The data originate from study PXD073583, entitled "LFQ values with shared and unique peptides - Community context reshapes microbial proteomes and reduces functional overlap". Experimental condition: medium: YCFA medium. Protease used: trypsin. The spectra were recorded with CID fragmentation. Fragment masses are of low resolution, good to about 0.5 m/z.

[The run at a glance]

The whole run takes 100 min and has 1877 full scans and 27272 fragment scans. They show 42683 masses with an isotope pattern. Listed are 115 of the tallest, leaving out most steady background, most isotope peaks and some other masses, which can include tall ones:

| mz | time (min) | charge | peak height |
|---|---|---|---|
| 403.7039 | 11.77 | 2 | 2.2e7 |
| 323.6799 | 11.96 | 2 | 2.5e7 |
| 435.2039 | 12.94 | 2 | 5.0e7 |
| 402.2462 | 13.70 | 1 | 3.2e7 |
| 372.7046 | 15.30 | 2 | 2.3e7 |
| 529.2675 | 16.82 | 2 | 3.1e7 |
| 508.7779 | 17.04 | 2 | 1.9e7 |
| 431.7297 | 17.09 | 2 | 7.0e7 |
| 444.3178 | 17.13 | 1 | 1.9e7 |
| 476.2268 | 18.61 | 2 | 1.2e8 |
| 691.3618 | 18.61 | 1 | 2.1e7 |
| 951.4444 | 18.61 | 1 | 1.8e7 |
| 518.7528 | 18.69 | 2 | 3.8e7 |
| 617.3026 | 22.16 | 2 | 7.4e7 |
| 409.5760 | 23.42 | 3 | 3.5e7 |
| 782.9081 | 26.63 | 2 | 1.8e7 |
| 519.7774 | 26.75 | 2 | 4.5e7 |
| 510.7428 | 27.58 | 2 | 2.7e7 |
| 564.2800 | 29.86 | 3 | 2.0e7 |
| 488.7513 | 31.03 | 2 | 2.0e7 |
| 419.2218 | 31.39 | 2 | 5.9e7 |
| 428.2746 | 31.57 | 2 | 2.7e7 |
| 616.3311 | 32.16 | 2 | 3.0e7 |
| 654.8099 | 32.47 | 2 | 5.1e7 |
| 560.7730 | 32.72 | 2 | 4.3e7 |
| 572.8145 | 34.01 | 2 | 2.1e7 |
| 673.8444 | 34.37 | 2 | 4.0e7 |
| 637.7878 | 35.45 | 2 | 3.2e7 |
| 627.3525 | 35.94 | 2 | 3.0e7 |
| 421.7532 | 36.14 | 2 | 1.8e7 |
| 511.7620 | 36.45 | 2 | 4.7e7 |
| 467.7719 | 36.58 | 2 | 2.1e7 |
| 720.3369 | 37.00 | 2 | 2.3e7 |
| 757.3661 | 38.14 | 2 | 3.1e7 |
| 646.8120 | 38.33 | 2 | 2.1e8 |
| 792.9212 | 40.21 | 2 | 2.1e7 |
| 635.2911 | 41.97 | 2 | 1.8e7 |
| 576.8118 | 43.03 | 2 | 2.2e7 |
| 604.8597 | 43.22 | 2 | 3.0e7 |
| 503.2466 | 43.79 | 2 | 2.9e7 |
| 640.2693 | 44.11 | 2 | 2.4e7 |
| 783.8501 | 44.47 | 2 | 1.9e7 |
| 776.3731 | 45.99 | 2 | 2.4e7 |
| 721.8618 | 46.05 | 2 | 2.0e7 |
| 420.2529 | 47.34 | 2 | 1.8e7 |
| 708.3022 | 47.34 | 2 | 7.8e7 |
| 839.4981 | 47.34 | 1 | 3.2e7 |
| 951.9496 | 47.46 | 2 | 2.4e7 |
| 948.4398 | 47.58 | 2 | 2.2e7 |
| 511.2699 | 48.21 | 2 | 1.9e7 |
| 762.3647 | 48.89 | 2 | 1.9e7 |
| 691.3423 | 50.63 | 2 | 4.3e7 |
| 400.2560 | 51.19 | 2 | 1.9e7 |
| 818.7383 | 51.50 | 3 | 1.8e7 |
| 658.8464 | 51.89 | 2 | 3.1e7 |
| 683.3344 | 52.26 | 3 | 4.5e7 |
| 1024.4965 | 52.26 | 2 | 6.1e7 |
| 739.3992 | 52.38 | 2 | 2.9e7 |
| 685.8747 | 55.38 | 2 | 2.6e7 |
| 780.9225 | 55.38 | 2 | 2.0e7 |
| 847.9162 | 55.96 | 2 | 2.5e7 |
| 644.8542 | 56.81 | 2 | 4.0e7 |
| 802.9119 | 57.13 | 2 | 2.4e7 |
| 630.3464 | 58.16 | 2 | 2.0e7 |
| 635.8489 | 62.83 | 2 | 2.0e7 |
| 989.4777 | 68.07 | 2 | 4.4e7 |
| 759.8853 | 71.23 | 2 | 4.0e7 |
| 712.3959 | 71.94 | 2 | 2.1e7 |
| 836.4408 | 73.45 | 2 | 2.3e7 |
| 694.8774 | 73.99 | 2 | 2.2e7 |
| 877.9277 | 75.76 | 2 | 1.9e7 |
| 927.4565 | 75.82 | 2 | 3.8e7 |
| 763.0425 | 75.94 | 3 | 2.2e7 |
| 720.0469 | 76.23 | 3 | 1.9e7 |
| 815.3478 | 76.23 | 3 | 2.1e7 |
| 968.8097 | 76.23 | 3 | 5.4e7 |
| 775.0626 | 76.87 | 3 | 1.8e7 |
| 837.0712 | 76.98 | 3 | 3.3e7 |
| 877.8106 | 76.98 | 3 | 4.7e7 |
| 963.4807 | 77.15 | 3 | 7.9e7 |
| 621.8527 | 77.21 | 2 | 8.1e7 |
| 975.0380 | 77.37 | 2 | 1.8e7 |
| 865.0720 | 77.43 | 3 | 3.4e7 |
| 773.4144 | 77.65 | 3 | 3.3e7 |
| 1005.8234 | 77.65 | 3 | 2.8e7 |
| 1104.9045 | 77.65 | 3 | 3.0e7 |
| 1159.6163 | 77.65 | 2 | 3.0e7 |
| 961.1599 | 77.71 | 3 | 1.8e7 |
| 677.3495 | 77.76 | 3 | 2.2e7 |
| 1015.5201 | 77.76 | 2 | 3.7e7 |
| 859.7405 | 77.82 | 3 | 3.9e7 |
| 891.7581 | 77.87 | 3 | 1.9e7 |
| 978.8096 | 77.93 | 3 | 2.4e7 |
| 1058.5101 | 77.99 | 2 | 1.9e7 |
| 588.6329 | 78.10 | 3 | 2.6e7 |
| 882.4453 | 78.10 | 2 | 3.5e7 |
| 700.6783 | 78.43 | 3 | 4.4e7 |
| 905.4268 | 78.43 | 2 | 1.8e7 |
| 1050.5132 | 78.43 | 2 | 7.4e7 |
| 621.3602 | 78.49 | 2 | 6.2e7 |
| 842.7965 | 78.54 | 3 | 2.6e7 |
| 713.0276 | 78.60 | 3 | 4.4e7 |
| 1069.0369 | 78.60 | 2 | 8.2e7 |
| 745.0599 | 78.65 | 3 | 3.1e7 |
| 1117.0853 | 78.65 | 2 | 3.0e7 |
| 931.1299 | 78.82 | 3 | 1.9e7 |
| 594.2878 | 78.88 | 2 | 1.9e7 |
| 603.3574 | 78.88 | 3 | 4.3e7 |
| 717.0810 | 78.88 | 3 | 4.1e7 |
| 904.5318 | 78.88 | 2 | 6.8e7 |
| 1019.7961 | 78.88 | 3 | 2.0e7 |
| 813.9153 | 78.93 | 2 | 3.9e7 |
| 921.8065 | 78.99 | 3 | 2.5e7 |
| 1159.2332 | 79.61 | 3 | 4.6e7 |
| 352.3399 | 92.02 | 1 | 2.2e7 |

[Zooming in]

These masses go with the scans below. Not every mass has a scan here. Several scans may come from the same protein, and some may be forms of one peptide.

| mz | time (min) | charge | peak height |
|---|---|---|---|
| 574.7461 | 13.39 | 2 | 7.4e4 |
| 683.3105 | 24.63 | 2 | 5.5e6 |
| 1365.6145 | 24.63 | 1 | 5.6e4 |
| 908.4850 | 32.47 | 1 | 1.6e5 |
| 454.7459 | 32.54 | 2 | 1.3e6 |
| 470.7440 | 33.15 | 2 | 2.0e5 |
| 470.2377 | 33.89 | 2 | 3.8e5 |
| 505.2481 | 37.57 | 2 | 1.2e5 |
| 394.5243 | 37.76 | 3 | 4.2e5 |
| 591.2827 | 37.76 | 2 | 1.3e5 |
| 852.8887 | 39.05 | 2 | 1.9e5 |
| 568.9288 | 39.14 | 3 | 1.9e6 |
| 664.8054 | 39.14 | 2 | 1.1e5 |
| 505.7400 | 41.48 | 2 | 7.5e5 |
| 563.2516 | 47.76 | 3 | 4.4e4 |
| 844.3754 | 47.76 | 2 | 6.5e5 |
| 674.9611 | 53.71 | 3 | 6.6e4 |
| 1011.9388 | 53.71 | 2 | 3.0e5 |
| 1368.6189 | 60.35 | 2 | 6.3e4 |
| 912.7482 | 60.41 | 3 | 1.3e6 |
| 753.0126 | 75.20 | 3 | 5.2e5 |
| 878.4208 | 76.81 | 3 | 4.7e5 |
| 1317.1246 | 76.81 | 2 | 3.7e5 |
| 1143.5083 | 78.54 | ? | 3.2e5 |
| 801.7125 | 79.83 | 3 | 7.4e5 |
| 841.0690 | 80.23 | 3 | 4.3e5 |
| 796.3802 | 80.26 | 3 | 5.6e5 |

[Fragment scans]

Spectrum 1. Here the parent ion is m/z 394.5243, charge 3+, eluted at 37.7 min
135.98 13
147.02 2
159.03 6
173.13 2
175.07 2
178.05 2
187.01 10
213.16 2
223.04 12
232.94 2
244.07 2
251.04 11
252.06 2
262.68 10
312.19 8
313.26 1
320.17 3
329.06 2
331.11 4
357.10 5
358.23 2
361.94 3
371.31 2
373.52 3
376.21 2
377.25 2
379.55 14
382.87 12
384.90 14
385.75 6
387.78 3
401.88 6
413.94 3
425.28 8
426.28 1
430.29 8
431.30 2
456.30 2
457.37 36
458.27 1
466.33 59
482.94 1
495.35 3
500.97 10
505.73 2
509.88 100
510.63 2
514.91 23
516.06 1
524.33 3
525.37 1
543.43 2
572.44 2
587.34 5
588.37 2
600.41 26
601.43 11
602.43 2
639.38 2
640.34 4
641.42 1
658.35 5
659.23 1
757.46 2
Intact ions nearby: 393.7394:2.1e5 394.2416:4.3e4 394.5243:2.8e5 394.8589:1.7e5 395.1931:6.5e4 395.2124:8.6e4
Assignment: YSEYDVLHR, 0.99
Source protein: Threonine--tRNA ligase (thrS, A0A1M6AUL9, Butyrivibrio fibrisolvens)
Fragment annotation: 135.98 = immonium Y | 223.04 = a2 | 251.04 = b2 | 262.68 = y4++ | 312.19 = y2 | 320.17 = y5++ | 379.55 = b6++ | 401.88 = y6++ | 425.28 = y3 | 426.28 = y3 isotope | 457.37 = y7-H2O++ | 466.33 = y7++ | 500.97 = y8-H2O++ | 509.88 = y8++ | 524.33 = y4 | 525.37 = y4 isotope | 639.38 = y5 | 658.35 = b5 | 659.23 = b5 isotope | 757.46 = b6

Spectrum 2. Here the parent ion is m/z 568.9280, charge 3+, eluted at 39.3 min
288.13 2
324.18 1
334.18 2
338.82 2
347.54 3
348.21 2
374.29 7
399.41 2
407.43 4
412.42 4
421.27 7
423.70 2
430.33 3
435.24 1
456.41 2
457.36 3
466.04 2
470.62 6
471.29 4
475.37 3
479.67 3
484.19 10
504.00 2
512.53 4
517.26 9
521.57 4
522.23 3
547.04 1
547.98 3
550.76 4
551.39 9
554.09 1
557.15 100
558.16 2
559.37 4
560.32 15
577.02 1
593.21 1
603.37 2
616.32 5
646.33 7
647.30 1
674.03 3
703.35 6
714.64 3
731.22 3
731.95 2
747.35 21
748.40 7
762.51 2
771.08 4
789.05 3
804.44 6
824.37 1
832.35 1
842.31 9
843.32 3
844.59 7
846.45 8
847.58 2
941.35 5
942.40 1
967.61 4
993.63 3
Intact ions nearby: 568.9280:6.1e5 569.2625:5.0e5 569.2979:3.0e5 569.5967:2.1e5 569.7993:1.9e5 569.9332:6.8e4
Assignment: QDDDHTFVTEEQIK, 0.99
Source protein: Threonine--tRNA ligase (thrS, A0A1M6AUL9, Butyrivibrio fibrisolvens)
Fragment annotation: 423.70 = y7++ | 430.33 = b7++ | 479.67 = b8++ | 517.26 = y4 | 547.98 = y9++ | 616.32 = y10++ | 646.33 = y5 | 647.30 = y5 isotope | 674.03 = y11++ | 747.35 = y6 | 748.40 = y6 isotope | 789.05 = y13++ | 842.31 = b7-NH3 | 843.32 = b7-NH3 isotope | 846.45 = y7 | 847.58 = y7 isotope | 993.63 = y8

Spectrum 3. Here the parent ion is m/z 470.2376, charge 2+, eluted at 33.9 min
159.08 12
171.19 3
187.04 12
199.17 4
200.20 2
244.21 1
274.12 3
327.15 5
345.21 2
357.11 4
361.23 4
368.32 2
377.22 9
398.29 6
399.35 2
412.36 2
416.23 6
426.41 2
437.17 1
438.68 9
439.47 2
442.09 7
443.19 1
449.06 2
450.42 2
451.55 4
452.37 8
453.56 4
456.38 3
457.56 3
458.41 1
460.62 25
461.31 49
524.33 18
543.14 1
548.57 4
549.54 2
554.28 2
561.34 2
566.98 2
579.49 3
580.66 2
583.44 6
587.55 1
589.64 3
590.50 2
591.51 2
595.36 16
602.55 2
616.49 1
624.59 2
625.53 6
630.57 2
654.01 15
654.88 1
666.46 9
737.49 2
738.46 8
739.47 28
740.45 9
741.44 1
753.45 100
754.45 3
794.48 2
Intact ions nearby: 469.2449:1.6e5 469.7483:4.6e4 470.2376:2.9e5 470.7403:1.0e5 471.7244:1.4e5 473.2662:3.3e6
Assignment: SVSAAYWR, 0.99
Source protein: Threonine--tRNA ligase (thrS, A0A1M6AUL9, Butyrivibrio fibrisolvens)
Fragment annotation: 187.04 = b2 | 274.12 = b3 | 327.15 = b4-H2O | 361.23 = y2 | 377.22 = y6++ | 398.29 = b5-H2O | 399.35 = b5-H2O isotope | 416.23 = b5 | 461.31 = prec-H2O++ | 524.33 = y3 | 595.36 = y4 | 666.46 = y5 | 753.45 = y6 | 754.45 = y6 isotope

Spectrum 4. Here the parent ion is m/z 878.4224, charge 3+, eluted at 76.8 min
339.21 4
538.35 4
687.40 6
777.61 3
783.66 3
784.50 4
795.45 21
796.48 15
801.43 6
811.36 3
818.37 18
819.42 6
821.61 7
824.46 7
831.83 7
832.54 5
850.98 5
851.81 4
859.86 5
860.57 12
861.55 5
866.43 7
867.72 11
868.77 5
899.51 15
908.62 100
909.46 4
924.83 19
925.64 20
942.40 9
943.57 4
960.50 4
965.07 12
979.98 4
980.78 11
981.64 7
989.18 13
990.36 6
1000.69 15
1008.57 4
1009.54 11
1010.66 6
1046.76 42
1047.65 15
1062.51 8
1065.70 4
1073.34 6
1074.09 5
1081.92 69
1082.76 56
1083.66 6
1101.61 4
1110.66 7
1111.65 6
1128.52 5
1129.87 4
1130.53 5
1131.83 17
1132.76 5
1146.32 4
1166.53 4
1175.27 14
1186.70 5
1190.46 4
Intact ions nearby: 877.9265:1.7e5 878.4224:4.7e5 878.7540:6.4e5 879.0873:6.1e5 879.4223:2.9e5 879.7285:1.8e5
Assignment: ENVQYAIGPQIDDGAYYDFVIDK, 0.90
Source protein: Threonine--tRNA ligase (thrS, A0A1M6AUL9, Butyrivibrio fibrisolvens)
Fragment annotation: 687.40 = b6-H2O | 801.43 = b7-NH3 | 818.37 = b7 | 819.42 = b7 isotope | 867.72 = b16++ | 899.51 = y7 | 908.62 = y16++ | 965.07 = y17++ | 1000.69 = y18++ | 1062.51 = y8 | 1081.92 = y19++ | 1190.46 = y10

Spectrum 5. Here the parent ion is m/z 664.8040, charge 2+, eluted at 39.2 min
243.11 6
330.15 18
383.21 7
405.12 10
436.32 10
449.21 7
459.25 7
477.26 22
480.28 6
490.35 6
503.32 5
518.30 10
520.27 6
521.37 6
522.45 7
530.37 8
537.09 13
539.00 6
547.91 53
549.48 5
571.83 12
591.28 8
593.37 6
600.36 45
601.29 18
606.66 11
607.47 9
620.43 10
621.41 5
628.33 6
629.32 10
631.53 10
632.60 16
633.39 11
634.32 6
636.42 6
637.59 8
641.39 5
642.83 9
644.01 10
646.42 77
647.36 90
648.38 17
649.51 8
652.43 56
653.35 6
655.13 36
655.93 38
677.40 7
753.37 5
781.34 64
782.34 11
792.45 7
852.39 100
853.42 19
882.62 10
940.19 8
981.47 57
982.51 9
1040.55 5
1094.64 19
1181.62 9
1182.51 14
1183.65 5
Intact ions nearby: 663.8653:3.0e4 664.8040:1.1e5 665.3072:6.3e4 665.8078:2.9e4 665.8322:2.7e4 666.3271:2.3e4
Assignment: FSLEAEDTM(+15.99)AAK, 0.99
Source protein: Threonine--tRNA ligase (thrS, A0A1M6AUL9, Butyrivibrio fibrisolvens)
Fragment annotation: 330.15 = b3-H2O | 436.32 = y4 | 449.21 = a4 | 459.25 = b4-H2O | 477.26 = b4 | 530.37 = b5-H2O | 547.91 = y10++ | 591.28 = y11++ | 652.43 = y6 | 653.35 = y6 isotope | 655.93 = prec-H2O++ | 677.40 = b6 | 781.34 = y7 | 782.34 = y7 isotope | 792.45 = b7 | 852.39 = y8 | 853.42 = y8 isotope | 981.47 = y9 | 982.51 = y9 isotope | 1040.55 = b9 | 1094.64 = y10 | 1181.62 = y11 | 1182.51 = b11 | 1183.65 = b11 isotope

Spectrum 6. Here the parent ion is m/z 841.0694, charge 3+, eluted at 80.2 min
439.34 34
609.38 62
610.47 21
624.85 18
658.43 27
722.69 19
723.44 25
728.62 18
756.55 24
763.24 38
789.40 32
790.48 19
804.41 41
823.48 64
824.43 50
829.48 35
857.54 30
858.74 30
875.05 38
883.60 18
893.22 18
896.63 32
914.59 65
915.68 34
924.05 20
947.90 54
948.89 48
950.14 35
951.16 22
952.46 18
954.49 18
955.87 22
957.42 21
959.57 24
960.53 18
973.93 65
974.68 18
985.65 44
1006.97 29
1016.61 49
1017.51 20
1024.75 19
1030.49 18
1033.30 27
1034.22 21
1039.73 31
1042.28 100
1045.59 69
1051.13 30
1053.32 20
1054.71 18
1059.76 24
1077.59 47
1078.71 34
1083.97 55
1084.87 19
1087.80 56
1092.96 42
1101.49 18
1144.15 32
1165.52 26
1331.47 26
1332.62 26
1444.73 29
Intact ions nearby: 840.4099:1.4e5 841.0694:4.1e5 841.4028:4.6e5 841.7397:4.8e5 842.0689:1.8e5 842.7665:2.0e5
Assignment: SEINDVMNIADEIYGTFGITYR, 0.99
Source protein: Threonine--tRNA ligase (thrS, A0A1M6AUL9, Butyrivibrio fibrisolvens)
Fragment annotation: 439.34 = y3 | 609.38 = y5 | 610.47 = y5 isotope | 658.43 = b6 | 756.55 = y6 | 789.40 = b7 | 790.48 = b7 isotope | 804.41 = b14++ | 857.54 = y7 | 883.60 = b16++ | 914.59 = y8 | 915.68 = y8 isotope | 957.42 = b17++ | 985.65 = b18++ | 1016.61 = b9 | 1017.51 = b9 isotope | 1033.30 = b19-H2O++ | 1039.73 = y18++ | 1042.28 = b19++ | 1077.59 = y9 | 1078.71 = y9 isotope | 1092.96 = b20++ | 1444.73 = b13

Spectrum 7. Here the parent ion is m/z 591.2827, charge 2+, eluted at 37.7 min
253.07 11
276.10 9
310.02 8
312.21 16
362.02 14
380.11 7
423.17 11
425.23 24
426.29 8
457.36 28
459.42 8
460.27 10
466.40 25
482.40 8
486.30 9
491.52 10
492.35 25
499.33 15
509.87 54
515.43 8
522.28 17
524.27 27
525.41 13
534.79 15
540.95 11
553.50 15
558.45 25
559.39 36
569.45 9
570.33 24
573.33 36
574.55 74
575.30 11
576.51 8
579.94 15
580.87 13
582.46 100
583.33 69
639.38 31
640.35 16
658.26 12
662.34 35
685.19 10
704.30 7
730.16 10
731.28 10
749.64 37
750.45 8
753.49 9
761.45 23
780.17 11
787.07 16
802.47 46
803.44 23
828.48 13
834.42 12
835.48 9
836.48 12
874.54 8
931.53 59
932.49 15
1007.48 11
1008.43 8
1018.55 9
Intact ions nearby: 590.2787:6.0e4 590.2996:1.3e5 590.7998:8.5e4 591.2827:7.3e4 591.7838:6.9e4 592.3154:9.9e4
Same neutral mass as scan 1, in a different charge state and at about the same time. Shared peaks include scan 1's b5, y2, y3, y4, y5, y7++ and y8++.
Assignment: YSEYDVLHR, 0.99
Source protein: Threonine--tRNA ligase (thrS, A0A1M6AUL9, Butyrivibrio fibrisolvens)
Fragment annotation: 312.21 = y2 | 380.11 = b3 | 425.23 = y3 | 426.29 = y3 isotope | 466.40 = y7++ | 509.87 = y8++ | 524.27 = y4 | 525.41 = y4 isotope | 582.46 = prec-H2O++ | 639.38 = y5 | 640.35 = y5 isotope | 658.26 = b5 | 802.47 = y6 | 803.44 = y6 isotope | 931.53 = y7 | 932.49 = y7 isotope | 1007.48 = b8 | 1008.43 = b8 isotope | 1018.55 = y8

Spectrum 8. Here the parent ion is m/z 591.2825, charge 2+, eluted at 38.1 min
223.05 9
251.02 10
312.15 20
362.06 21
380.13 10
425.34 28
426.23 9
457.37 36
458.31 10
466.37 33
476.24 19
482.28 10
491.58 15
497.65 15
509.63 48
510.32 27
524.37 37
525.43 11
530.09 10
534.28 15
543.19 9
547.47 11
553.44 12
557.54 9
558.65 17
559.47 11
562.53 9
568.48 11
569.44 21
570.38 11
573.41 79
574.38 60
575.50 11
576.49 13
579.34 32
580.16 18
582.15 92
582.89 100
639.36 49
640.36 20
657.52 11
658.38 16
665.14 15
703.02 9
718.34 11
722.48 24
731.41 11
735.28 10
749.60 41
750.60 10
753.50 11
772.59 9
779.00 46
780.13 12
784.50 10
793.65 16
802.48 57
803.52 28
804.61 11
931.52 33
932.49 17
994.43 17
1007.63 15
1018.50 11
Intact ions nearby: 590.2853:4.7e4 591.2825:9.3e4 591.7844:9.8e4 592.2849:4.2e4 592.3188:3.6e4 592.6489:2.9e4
The same precursor as scan 7 and at about the same time. Shared peaks include that scan's y2, y3, y4, y5, y6, y7, y7++ and y8.
Assignment: YSEYDVLHR, 0.99
Source protein: Threonine--tRNA ligase (thrS, A0A1M6AUL9, Butyrivibrio fibrisolvens)
Fragment annotation: 223.05 = a2 | 251.02 = b2 | 312.15 = y2 | 380.13 = b3 | 425.34 = y3 | 426.23 = y3 isotope | 466.37 = y7++ | 524.37 = y4 | 525.43 = y4 isotope | 543.19 = b4 | 582.15 = prec-H2O++ | 639.36 = y5 | 640.36 = y5 isotope | 658.38 = b5 | 802.48 = y6 | 803.52 = y6 isotope | 931.52 = y7 | 932.49 = y7 isotope | 1007.63 = b8 | 1018.50 = y8

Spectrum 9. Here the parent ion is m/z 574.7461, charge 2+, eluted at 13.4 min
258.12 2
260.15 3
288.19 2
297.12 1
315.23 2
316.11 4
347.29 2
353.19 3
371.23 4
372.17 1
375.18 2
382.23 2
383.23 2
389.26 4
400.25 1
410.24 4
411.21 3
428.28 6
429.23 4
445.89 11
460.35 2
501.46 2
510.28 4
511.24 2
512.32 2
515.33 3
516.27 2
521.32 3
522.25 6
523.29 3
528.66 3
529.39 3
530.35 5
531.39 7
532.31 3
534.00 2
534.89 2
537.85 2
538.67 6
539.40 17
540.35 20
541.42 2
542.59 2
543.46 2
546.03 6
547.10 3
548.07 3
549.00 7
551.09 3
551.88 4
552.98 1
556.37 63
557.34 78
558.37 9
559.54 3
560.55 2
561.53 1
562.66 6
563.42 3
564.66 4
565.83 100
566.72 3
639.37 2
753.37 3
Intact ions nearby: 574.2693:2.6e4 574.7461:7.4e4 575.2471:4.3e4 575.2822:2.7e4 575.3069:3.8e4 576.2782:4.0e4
Assignment: EEHNEYAEK, 0.60
Source protein: Threonine--tRNA ligase (thrS, A0A1M6AUL9, Butyrivibrio fibrisolvens), if the peptide is right
Fragment annotation: 347.29 = y3 | 445.89 = y7++ | 565.83 = prec-H2O++ | 753.37 = y6

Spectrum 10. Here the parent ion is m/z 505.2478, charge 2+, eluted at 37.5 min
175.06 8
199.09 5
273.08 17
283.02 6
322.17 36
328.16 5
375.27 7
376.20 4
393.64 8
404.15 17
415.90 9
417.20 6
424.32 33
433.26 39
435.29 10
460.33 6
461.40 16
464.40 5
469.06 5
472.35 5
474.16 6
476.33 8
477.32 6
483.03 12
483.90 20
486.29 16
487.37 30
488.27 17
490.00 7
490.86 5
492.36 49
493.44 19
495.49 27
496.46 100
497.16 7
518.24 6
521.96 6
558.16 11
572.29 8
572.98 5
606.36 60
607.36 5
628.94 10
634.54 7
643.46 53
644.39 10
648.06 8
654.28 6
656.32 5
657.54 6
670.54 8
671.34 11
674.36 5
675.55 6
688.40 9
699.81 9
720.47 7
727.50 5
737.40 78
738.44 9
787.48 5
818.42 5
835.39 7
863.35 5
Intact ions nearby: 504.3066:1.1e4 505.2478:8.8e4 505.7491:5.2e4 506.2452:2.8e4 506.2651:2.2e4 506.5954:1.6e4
Assignment: SGQMNGLFR, 0.99
Source protein: Threonine--tRNA ligase (thrS, A0A1M6AUL9, Butyrivibrio fibrisolvens)
Fragment annotation: 175.06 = y1 | 273.08 = b3 | 322.17 = y2 | 404.15 = b4 | 417.20 = y3-H2O | 433.26 = y7++ | 435.29 = y3 | 492.36 = y4 | 493.44 = y4 isotope | 496.46 = prec-H2O++ | 518.24 = b5 | 558.16 = b6-NH3 | 606.36 = y5 | 607.36 = y5 isotope | 671.34 = b7-NH3 | 688.40 = b7 | 737.40 = y6 | 738.44 = y6 isotope | 818.42 = b8-NH3 | 835.39 = b8

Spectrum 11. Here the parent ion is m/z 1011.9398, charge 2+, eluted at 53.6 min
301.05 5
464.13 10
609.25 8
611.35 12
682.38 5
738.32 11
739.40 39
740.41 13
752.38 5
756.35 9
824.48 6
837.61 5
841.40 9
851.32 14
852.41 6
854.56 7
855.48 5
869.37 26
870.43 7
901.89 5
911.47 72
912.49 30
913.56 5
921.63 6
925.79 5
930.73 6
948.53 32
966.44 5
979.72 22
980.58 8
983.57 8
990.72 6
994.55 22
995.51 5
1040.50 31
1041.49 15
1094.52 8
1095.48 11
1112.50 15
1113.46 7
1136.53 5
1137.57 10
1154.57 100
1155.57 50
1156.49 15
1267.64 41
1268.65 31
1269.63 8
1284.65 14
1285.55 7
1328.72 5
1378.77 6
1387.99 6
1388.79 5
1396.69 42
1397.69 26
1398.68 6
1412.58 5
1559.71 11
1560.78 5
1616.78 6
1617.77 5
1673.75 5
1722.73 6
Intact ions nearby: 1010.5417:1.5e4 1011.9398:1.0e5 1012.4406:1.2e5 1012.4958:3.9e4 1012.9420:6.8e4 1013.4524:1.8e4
Assignment: YGEGGYEINEGDGAFYGPK, 0.99
Source protein: Threonine--tRNA ligase (thrS, A0A1M6AUL9, Butyrivibrio fibrisolvens)
Fragment annotation: 464.13 = b5 | 609.25 = b6-H2O | 611.35 = y5 | 682.38 = y6 | 738.32 = b7-H2O | 739.40 = y7 | 740.41 = y7 isotope | 756.35 = b7 | 841.40 = a8 | 851.32 = b8-H2O | 854.56 = y8 | 855.48 = y8 isotope | 869.37 = b8 | 870.43 = b8 isotope | 901.89 = y17++ | 911.47 = y9 | 912.49 = y9 isotope | 921.63 = y18-H2O++ | 966.44 = b9-NH3 | 983.57 = b9 | 1040.50 = y10 | 1041.49 = y10 isotope | 1094.52 = b10-H2O | 1095.48 = b10-NH3 | 1112.50 = b10 | 1113.46 = b10 isotope | 1136.53 = y11-H2O | 1137.57 = y11-NH3 | 1154.57 = y11 | 1155.57 = y11 isotope | 1267.64 = y12 | 1268.65 = y12 isotope | 1284.65 = b12 | 1285.55 = b12 isotope | 1378.77 = y13-H2O | 1396.69 = y13 | 1397.69 = y13 isotope | 1412.58 = b14 | 1559.71 = y14 or b15 | 1616.78 = y15 | 1617.77 = y15 isotope | 1673.75 = y16 | 1722.73 = b16

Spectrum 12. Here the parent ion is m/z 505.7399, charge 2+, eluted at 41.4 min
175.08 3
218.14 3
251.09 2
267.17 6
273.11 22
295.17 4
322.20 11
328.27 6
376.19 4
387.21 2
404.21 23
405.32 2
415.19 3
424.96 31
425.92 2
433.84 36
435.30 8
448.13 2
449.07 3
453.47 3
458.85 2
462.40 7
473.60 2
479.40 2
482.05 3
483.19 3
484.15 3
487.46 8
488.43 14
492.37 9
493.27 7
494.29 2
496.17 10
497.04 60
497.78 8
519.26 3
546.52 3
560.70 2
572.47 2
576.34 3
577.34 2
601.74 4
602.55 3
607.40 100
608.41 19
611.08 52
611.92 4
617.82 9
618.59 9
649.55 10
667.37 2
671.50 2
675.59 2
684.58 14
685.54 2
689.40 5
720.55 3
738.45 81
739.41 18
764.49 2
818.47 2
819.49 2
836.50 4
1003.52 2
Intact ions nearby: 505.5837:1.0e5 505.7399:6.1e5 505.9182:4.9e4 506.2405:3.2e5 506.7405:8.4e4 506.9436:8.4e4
Against scan 10, this peptide measures about 0.98 Da heavier. Recurring here: scan 10's b3, b4, y1, y2, y3 and y4.
Assignment: SGQMN(+0.98)GLFR, 0.99
Source protein: Threonine--tRNA ligase (thrS, A0A1M6AUL9, Butyrivibrio fibrisolvens)
Fragment annotation: 175.08 = y1 | 273.11 = b3 | 322.20 = y2 | 376.19 = a4 | 387.21 = b4-NH3 | 404.21 = b4 | 405.32 = b4 isotope | 433.84 = y7++ | 435.30 = y3 | 462.40 = y8++ | 492.37 = y4 | 497.04 = prec-H2O++ | 519.26 = b5 | 576.34 = b6 | 607.40 = y5 | 608.41 = y5 isotope | 689.40 = b7 | 738.45 = y6 | 739.41 = y6 isotope | 818.47 = b8-H2O | 836.50 = b8

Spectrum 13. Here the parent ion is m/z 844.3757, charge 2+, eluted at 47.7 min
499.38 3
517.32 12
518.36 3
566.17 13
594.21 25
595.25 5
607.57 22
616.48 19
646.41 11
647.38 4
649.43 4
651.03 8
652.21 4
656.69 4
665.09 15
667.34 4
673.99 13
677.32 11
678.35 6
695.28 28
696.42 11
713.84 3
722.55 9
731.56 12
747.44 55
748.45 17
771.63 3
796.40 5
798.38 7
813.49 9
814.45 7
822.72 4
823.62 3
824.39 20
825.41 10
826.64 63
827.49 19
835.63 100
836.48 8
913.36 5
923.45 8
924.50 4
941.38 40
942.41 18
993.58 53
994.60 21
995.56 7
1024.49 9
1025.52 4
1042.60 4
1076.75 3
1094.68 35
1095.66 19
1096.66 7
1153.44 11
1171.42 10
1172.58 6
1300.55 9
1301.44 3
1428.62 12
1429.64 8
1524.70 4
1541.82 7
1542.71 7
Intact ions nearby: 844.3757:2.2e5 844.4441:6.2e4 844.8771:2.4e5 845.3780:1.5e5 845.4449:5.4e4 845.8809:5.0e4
Against scan 2, this peptide measures about 17.03 Da lighter. Shared peaks include that scan's y4, y5, y6, y8, y10++ and y11++.
Assignment: (-17.03)-QDDDHTFVTEEQIK, 0.99
Source protein: Threonine--tRNA ligase (thrS, A0A1M6AUL9, Butyrivibrio fibrisolvens)
Fragment annotation: 499.38 = y4-H2O | 517.32 = y4 | 518.36 = y4 isotope | 566.17 = a5 | 594.21 = b5 | 595.25 = b5 isotope | 607.57 = y10-H2O++ | 616.48 = y10++ | 646.41 = y5 | 647.38 = y5 isotope | 651.03 = b11++ | 665.09 = y11-H2O++ | 667.34 = a6 | 673.99 = y11++ | 677.32 = b6-H2O | 695.28 = b6 | 696.42 = b6 isotope | 722.55 = y12-H2O++ | 731.56 = y12++ | 747.44 = y6 | 748.45 = y6 isotope | 824.39 = b7-H2O | 825.41 = b7-H2O isotope | 835.63 = prec-H2O++ | 913.36 = a8 | 923.45 = b8-H2O | 941.38 = b8 | 942.41 = b8 isotope | 993.58 = y8 | 994.60 = y8 isotope | 1024.49 = b9-H2O | 1042.60 = b9 | 1076.75 = y9-H2O | 1094.68 = y9 | 1095.66 = y9 isotope | 1153.44 = b10-H2O | 1171.42 = b10 | 1172.58 = b10 isotope | 1300.55 = b11 | 1301.44 = b11 isotope | 1428.62 = b12 | 1429.64 = b12 isotope | 1524.70 = b13-NH3 | 1541.82 = b13 | 1542.71 = b13 isotope

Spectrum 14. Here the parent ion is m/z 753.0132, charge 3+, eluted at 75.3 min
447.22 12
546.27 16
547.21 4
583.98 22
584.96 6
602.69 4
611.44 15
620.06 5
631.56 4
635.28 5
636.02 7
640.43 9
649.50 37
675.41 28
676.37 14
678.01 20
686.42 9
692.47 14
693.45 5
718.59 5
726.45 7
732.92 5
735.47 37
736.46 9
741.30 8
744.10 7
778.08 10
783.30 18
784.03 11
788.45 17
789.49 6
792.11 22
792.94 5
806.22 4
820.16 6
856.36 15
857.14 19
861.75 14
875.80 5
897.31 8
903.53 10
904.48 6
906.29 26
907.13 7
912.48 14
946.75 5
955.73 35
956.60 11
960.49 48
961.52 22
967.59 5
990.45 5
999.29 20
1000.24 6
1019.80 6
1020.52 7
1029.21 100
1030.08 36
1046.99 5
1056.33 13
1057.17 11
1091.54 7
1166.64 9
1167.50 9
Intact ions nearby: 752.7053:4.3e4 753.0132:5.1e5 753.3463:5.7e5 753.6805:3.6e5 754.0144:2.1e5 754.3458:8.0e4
Assignment: AEFSTRPDDFMGDIEVWNK, 0.99
Source protein: Threonine--tRNA ligase (thrS, A0A1M6AUL9, Butyrivibrio fibrisolvens)
Fragment annotation: 447.22 = y3 | 546.27 = y4 | 547.21 = y4 isotope | 583.98 = b10++ | 640.43 = b11-H2O++ | 649.50 = b11++ | 675.41 = y5 | 676.37 = y5 isotope | 678.01 = b12++ | 686.42 = y17+++ | 692.47 = b6 | 693.45 = b6 isotope | 735.47 = b13++ | 788.45 = y6 | 792.11 = b14++ | 856.36 = b15++ | 861.75 = y14++ | 903.53 = y7 | 955.73 = y16++ | 960.49 = y8 | 961.52 = y8 isotope | 999.29 = b17++ | 1029.21 = y17++ | 1046.99 = b18-H2O++ | 1091.54 = y9 | 1166.64 = b10

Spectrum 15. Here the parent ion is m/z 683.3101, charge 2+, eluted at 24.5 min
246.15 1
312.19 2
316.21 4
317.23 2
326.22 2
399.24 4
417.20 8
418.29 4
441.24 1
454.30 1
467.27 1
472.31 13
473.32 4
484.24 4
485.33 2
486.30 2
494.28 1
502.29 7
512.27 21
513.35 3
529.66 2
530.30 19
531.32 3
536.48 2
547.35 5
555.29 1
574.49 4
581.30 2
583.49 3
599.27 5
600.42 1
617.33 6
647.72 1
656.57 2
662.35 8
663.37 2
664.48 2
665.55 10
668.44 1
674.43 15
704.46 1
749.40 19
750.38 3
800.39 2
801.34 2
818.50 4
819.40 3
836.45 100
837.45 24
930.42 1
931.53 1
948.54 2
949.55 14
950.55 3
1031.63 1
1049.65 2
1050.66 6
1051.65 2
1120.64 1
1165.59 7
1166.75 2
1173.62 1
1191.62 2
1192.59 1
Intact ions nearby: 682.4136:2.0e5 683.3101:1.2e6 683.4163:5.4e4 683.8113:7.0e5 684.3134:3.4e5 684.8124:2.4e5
Assignment: AEDTISSDETAAR, 0.99
Source protein: Threonine--tRNA ligase (thrS, A0A1M6AUL9, Butyrivibrio fibrisolvens)
Fragment annotation: 316.21 = b3 | 317.23 = y3 | 399.24 = b4-H2O | 417.20 = b4 | 418.29 = y4 | 502.29 = a5 | 512.27 = b5-H2O | 513.35 = b5-H2O isotope | 530.30 = b5 | 531.32 = b5 isotope | 547.35 = y5 | 583.49 = y11++ | 599.27 = b6-H2O | 600.42 = b6-H2O isotope | 617.33 = b6 | 662.35 = y6 | 663.37 = y6 isotope | 674.43 = prec-H2O++ | 749.40 = y7 | 750.38 = y7 isotope | 801.34 = b8-H2O | 818.50 = y8-H2O | 836.45 = y8 | 837.45 = y8 isotope | 949.55 = y9 | 950.55 = y9 isotope | 1050.66 = y10 | 1051.65 = y10 isotope | 1165.59 = y11 | 1166.75 = y11 isotope

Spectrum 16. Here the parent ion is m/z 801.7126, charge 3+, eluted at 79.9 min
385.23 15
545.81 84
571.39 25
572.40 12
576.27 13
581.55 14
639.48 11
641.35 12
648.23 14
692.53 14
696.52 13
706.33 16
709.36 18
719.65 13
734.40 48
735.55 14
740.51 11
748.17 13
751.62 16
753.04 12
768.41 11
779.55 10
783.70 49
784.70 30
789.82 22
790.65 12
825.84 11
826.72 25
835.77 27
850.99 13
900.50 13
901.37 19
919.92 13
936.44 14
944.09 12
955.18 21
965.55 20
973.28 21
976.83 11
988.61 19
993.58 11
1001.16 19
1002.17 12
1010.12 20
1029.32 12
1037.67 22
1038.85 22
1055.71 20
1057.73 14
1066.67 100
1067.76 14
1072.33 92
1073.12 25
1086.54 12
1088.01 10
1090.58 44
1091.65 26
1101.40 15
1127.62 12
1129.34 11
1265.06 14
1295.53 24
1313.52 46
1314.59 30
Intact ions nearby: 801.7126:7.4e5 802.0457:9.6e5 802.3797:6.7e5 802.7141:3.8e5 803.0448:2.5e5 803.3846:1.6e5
Assignment: DLDLFM(+15.99)FNETAPGMAYWLPR, 0.99
Source protein: Threonine--tRNA ligase (thrS, A0A1M6AUL9, Butyrivibrio fibrisolvens)
Fragment annotation: 385.23 = y3 | 545.81 = y9++ | 571.39 = y4 | 572.40 = y4 isotope | 581.55 = y10++ | 696.52 = y12++ | 734.40 = y5 | 735.55 = y5 isotope | 835.77 = b15++ | 900.50 = y15++ | 936.44 = y7 | 993.58 = y8 | 1001.16 = b17-H2O++ | 1010.12 = b17++ | 1066.67 = b18++ | 1088.01 = y18++ | 1090.58 = y9 | 1091.65 = y9 isotope | 1313.52 = b11 | 1314.59 = b11 isotope

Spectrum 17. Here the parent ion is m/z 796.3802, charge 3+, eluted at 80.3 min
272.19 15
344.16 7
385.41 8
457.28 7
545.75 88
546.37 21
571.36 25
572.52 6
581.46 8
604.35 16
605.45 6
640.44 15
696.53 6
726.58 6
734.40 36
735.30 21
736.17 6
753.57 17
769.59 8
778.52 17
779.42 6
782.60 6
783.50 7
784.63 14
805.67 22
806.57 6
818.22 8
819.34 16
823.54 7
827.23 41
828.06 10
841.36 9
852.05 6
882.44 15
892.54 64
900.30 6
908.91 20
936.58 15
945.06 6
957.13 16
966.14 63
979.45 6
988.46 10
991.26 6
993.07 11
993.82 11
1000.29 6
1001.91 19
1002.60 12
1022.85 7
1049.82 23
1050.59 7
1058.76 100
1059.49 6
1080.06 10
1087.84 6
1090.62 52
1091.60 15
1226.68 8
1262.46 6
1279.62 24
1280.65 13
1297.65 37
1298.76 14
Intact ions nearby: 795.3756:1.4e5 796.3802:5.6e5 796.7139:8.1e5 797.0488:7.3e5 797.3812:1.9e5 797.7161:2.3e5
Against scan 16, the neutral mass is about 16.00 Da lighter. The peaks in common include that scan's y3, y4, y5, y7, y9, y9++, y10++ and y12++. Shifted by that mass, divided by the ion's charge: that scan's b11 to 1297.65, b17++ to 1001.91, b18++ to 1058.76, y15++ to 892.54, y18++ to 1080.06.
Assignment: DLDLFMFNETAPGMAYWLPR, 0.99
Source protein: Threonine--tRNA ligase (thrS, A0A1M6AUL9, Butyrivibrio fibrisolvens)
Fragment annotation: 272.19 = y2 | 344.16 = b3 | 385.41 = y3 | 457.28 = b4 | 545.75 = y9++ | 571.36 = y4 | 572.52 = y4 isotope | 581.46 = y10++ | 604.35 = b5 | 605.45 = b5 isotope | 640.44 = b11-H2O++ | 696.53 = y12++ | 726.58 = b13++ | 734.40 = y5 | 753.57 = y13++ | 827.23 = y14++ or b15++ | 882.44 = b7 | 892.54 = y15++ | 908.91 = b16++ | 936.58 = y7 | 957.13 = y16-H2O++ | 966.14 = y16++ | 979.45 = b8-NH3 | 993.07 = b17-H2O++ | 1001.91 = b17++ | 1049.82 = b18-H2O++ | 1058.76 = b18++ | 1080.06 = y18++ | 1090.62 = y9 | 1091.60 = y9 isotope | 1226.68 = b10 | 1279.62 = b11-H2O | 1280.65 = b11-H2O isotope | 1297.65 = b11 | 1298.76 = b11 isotope

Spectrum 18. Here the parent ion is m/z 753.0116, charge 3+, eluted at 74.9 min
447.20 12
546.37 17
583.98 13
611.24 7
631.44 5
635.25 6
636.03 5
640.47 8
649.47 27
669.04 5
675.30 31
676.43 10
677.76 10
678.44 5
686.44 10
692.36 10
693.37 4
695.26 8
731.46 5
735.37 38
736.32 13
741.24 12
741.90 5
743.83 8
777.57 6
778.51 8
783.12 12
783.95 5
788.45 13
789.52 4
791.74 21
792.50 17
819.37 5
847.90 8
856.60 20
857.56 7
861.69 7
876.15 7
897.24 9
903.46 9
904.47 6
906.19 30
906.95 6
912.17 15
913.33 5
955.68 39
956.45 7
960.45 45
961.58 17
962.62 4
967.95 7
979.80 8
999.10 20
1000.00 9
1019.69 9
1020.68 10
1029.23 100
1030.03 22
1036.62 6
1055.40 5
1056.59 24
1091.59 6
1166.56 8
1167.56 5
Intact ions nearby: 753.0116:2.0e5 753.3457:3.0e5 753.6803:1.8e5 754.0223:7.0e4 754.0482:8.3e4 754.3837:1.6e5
Same precursor as scan 14 and at about the same time. Shared peaks include that scan's y5, y6, y7, y8, y9, y16++, y17++ and y17+++.
Assignment: AEFSTRPDDFMGDIEVWNK, 0.99
Source protein: Threonine--tRNA ligase (thrS, A0A1M6AUL9, Butyrivibrio fibrisolvens)
Fragment annotation: 447.20 = y3 | 546.37 = y4 or y9++ | 583.98 = b10++ | 640.47 = b11-H2O++ | 649.47 = b11++ | 675.30 = y5 | 676.43 = y5 isotope | 677.76 = b12++ or y11++ | 686.44 = y17+++ | 692.36 = b6 | 693.37 = b6 isotope | 788.45 = y6 | 791.74 = b14++ | 856.60 = b15++ | 903.46 = y7 | 906.19 = b16++ | 912.17 = y15++ | 955.68 = y16++ | 960.45 = y8 | 961.58 = y8 isotope | 999.10 = b17++ | 1029.23 = y17++ | 1091.59 = y9 | 1166.56 = b10 | 1167.56 = b10 isotope

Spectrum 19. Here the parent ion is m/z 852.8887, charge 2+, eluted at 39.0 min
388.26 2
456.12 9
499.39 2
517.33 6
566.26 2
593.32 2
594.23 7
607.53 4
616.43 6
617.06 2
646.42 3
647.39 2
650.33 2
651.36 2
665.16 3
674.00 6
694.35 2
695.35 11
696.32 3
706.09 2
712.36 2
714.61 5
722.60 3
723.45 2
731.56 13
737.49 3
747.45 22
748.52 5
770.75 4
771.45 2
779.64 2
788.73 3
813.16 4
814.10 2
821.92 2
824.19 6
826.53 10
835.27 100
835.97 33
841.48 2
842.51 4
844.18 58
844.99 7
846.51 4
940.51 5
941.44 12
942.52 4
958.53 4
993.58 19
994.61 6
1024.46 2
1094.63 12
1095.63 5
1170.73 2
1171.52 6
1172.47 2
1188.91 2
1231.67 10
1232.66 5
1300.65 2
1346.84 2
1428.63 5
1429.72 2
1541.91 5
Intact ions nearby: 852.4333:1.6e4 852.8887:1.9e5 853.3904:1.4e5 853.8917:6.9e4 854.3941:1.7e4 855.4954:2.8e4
Same neutral mass as scan 2, in a different charge state and at about the same time. The peaks in common include scan 2's y4, y5, y6, y7, y8, y10++ and y11++.
Assignment: QDDDHTFVTEEQIK, 0.99
Source protein: Threonine--tRNA ligase (thrS, A0A1M6AUL9, Butyrivibrio fibrisolvens)
Fragment annotation: 388.26 = y3 | 456.12 = b4-H2O | 499.39 = y4-H2O | 517.33 = y4 | 594.23 = b5-NH3 | 616.43 = y10++ | 646.42 = y5 | 647.39 = y5 isotope | 674.00 = y11++ | 695.35 = b6-NH3 | 696.32 = b6-NH3 isotope | 731.56 = y12++ | 747.45 = y6 | 748.52 = y6 isotope | 841.48 = b7-H2O | 844.18 = prec-H2O++ | 846.51 = y7 | 940.51 = b8-H2O | 941.44 = b8-NH3 | 942.52 = b8-NH3 isotope | 958.53 = b8 | 993.58 = y8 | 994.61 = y8 isotope | 1094.63 = y9 | 1095.63 = y9 isotope | 1171.52 = b10-NH3 | 1172.47 = b10-NH3 isotope | 1231.67 = y10 | 1232.66 = y10 isotope | 1346.84 = y11 | 1428.63 = b12-NH3 | 1429.72 = b12-NH3 isotope

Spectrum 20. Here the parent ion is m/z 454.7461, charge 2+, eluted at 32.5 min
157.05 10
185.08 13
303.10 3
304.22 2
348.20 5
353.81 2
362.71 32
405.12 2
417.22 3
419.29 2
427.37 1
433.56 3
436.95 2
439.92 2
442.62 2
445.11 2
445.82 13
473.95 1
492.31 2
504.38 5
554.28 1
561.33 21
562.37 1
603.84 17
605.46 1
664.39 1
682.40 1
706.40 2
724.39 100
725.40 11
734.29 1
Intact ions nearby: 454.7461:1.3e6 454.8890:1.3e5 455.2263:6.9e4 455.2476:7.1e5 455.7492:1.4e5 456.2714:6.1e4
Assignment: AIYGSLER, 0.99
Source protein: Threonine--tRNA ligase (thrS, A0A1M6AUL9, Butyrivibrio fibrisolvens)
Fragment annotation: 157.05 = y1-H2O or a2 | 185.08 = b2 | 348.20 = b3 | 362.71 = y6++ | 405.12 = b4 | 417.22 = y3 | 445.82 = prec-H2O++ | 492.31 = b5 | 504.38 = y4 | 561.33 = y5 | 562.37 = y5 isotope | 724.39 = y6 | 725.40 = y6 isotope

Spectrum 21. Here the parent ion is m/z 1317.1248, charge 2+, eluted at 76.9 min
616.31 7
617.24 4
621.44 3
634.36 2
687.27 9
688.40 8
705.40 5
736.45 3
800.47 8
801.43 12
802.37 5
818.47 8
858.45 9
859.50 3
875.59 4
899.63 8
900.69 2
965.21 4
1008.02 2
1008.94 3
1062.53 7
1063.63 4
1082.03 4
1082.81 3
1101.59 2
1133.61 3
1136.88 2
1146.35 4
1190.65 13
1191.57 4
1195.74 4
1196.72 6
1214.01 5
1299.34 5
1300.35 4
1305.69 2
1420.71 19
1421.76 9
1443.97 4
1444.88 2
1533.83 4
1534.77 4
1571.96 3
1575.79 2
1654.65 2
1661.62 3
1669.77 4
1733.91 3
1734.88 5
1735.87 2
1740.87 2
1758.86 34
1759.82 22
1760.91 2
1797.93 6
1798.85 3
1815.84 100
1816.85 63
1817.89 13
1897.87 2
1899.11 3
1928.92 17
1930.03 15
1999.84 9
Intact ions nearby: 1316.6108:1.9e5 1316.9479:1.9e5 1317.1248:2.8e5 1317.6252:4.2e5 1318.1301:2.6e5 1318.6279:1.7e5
The same neutral mass as scan 4, in a different charge state and at about the same time. Recurring here: that scan's b7, y8, y10, y17++ and y19++.
Assignment: ENVQYAIGPQIDDGAYYDFVIDK, 0.99
Source protein: Threonine--tRNA ligase (thrS, A0A1M6AUL9, Butyrivibrio fibrisolvens)
Fragment annotation: 616.31 = b5-H2O | 621.44 = y5 | 634.36 = b5 | 687.27 = b6-H2O | 705.40 = b6 | 736.45 = y6 | 800.47 = b7-H2O | 801.43 = b7-NH3 | 802.37 = b7-NH3 isotope | 818.47 = b7 | 858.45 = b8-NH3 | 859.50 = b8-NH3 isotope | 875.59 = b8 | 899.63 = y7 or y16-H2O++ | 965.21 = y17++ | 1062.53 = y8 | 1063.63 = y8 isotope | 1082.03 = y19++ | 1133.61 = y9 | 1146.35 = y20++ | 1190.65 = y10 | 1191.57 = y10 isotope | 1196.72 = b11-NH3 | 1305.69 = y11 | 1420.71 = y12 | 1421.76 = y12 isotope | 1533.83 = y13 | 1534.77 = y13 isotope | 1734.88 = b16 | 1735.87 = b16 isotope | 1740.87 = y15-H2O | 1758.86 = y15 | 1759.82 = y15 isotope | 1797.93 = y16-H2O | 1815.84 = y16 | 1816.85 = y16 isotope | 1897.87 = b17 | 1928.92 = y17 | 1930.03 = y17 isotope | 1999.84 = y18

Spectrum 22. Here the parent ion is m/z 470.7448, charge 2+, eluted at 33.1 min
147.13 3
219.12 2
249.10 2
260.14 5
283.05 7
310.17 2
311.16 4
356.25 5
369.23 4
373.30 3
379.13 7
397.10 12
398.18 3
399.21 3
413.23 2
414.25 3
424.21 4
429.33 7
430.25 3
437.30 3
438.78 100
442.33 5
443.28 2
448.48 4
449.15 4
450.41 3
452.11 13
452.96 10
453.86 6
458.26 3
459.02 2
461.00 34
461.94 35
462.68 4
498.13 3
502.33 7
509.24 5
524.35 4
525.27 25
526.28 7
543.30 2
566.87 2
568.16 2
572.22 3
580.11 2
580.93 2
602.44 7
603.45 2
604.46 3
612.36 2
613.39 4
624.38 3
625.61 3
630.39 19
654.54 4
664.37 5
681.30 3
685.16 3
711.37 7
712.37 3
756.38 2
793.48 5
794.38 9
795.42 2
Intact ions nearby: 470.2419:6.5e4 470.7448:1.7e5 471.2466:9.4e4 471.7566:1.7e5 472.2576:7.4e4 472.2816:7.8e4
Assignment: M(+15.99)YQELLK, 0.99
Source protein: Threonine--tRNA ligase (thrS, A0A1M6AUL9, Butyrivibrio fibrisolvens)
Fragment annotation: 147.13 = y1 | 260.14 = y2 | 283.05 = a2 | 311.16 = b2 | 356.25 = y3-NH3 | 373.30 = y3 | 397.10 = y6++ | 461.94 = prec-H2O++ | 502.33 = y4 | 568.16 = b4 | 612.36 = y5-H2O | 613.39 = y5-NH3 | 630.39 = y5 | 681.30 = b5 | 793.48 = y6 | 794.38 = b6 | 795.42 = b6 isotope

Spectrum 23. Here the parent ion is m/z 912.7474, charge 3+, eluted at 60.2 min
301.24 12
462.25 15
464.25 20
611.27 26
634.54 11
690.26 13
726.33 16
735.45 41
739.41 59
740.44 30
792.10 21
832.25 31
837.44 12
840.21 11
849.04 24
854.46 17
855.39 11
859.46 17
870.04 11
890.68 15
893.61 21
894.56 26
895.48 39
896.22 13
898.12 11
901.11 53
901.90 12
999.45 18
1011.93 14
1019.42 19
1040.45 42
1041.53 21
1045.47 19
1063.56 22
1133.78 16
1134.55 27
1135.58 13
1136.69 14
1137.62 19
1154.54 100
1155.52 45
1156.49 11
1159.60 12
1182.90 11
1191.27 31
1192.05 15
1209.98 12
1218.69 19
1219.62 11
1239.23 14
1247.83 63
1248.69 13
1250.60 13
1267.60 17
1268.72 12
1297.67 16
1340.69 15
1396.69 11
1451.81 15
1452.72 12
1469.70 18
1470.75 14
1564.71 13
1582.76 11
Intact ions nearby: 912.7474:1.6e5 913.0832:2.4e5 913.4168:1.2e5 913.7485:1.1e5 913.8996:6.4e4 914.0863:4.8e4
Relative to scan 11, the neutral mass is about 713.36 Da heavier. Shared peaks include scan 11's y5, y7, y8, y10, y11, y12 and y13. Moved by the same mass: that scan's b7 to 1469.70 (b13 here), b8 to 1582.76 (b14 here).
Assignment: EILDDKYGEGGYEINEGDGAFYGPK, 0.99
Source protein: Threonine--tRNA ligase (thrS, A0A1M6AUL9, Butyrivibrio fibrisolvens)
Fragment annotation: 301.24 = y3 | 464.25 = y4 | 611.27 = y5 | 634.54 = y12++ | 726.33 = b13-H2O++ | 735.45 = b13++ | 739.41 = y7 | 740.44 = y7 isotope | 792.10 = b14++ | 832.25 = y23+++ | 837.44 = y16++ or y8-NH3 | 849.04 = b15++ | 854.46 = y8 | 855.39 = y8 isotope | 859.46 = b7-H2O | 870.04 = y24+++ | 999.45 = b18++ | 1011.93 = y19++ | 1040.45 = y10 | 1041.53 = y10 isotope | 1045.47 = b9-H2O | 1063.56 = b9 | 1133.78 = y21++ | 1154.54 = y11 | 1155.52 = y11 isotope | 1159.60 = b11-H2O | 1191.27 = y22++ | 1218.69 = b22++ | 1247.83 = y23++ | 1250.60 = y12-NH3 | 1267.60 = y12 | 1268.72 = y12 isotope | 1340.69 = b12 | 1396.69 = y13 | 1469.70 = b13 | 1470.75 = b13 isotope | 1564.71 = b14-H2O | 1582.76 = b14

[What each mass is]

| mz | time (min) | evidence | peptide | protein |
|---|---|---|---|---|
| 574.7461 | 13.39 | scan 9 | EEHNEYAEK (uncertain) | thrS, if the peptide is right |
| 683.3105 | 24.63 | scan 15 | AEDTISSDETAAR | thrS |
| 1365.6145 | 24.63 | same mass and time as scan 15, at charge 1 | AEDTISSDETAAR | thrS |
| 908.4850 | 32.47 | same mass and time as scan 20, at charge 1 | AIYGSLER | thrS |
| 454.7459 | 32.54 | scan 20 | AIYGSLER | thrS |
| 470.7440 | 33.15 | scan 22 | M(+15.99)YQELLK | thrS |
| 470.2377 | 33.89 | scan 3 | SVSAAYWR | thrS |
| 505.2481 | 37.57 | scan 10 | SGQMNGLFR | thrS |
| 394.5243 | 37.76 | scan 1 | YSEYDVLHR | thrS |
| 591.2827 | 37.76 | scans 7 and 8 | YSEYDVLHR | thrS |
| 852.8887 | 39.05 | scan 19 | QDDDHTFVTEEQIK | thrS |
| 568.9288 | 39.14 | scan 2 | QDDDHTFVTEEQIK | thrS |
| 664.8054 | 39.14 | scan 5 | FSLEAEDTM(+15.99)AAK | thrS |
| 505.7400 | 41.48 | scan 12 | SGQMN(+0.98)GLFR | thrS |
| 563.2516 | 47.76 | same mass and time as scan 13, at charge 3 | (-17.03)-QDDDHTFVTEEQIK | thrS |
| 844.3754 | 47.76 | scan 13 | (-17.03)-QDDDHTFVTEEQIK | thrS |
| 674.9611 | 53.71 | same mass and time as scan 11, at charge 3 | YGEGGYEINEGDGAFYGPK | thrS |
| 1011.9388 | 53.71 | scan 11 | YGEGGYEINEGDGAFYGPK | thrS |
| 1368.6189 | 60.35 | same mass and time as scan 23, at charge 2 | EILDDKYGEGGYEINEGDGAFYGPK | thrS |
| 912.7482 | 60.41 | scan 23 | EILDDKYGEGGYEINEGDGAFYGPK | thrS |
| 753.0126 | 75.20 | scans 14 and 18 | AEFSTRPDDFMGDIEVWNK | thrS |
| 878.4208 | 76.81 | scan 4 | ENVQYAIGPQIDDGAYYDFVIDK | thrS |
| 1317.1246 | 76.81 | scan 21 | ENVQYAIGPQIDDGAYYDFVIDK | thrS |
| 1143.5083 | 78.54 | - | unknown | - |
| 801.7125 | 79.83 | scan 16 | DLDLFM(+15.99)FNETAPGMAYWLPR | thrS |
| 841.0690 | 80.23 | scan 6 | SEINDVMNIADEIYGTFGITYR | thrS |
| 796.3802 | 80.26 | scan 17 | DLDLFMFNETAPGMAYWLPR | thrS |

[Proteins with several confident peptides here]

- Scans 1, 2, 3, 4, 5, 6, 7, 8, 10, 11, 12, 13, 14, 15, 16, 17, 18, 19, 20, 21, 22 and 23: 14 peptides of Threonine--tRNA ligase (thrS, A0A1M6AUL9, Butyrivibrio fibrisolvens). These scans cover residues 29-51, 141-148, 191-210, 214-220, 270-294, 319-327, 331-339, 345-399, 406-430 and 478-485 of its 612 residues. Scan 9 may belong here too.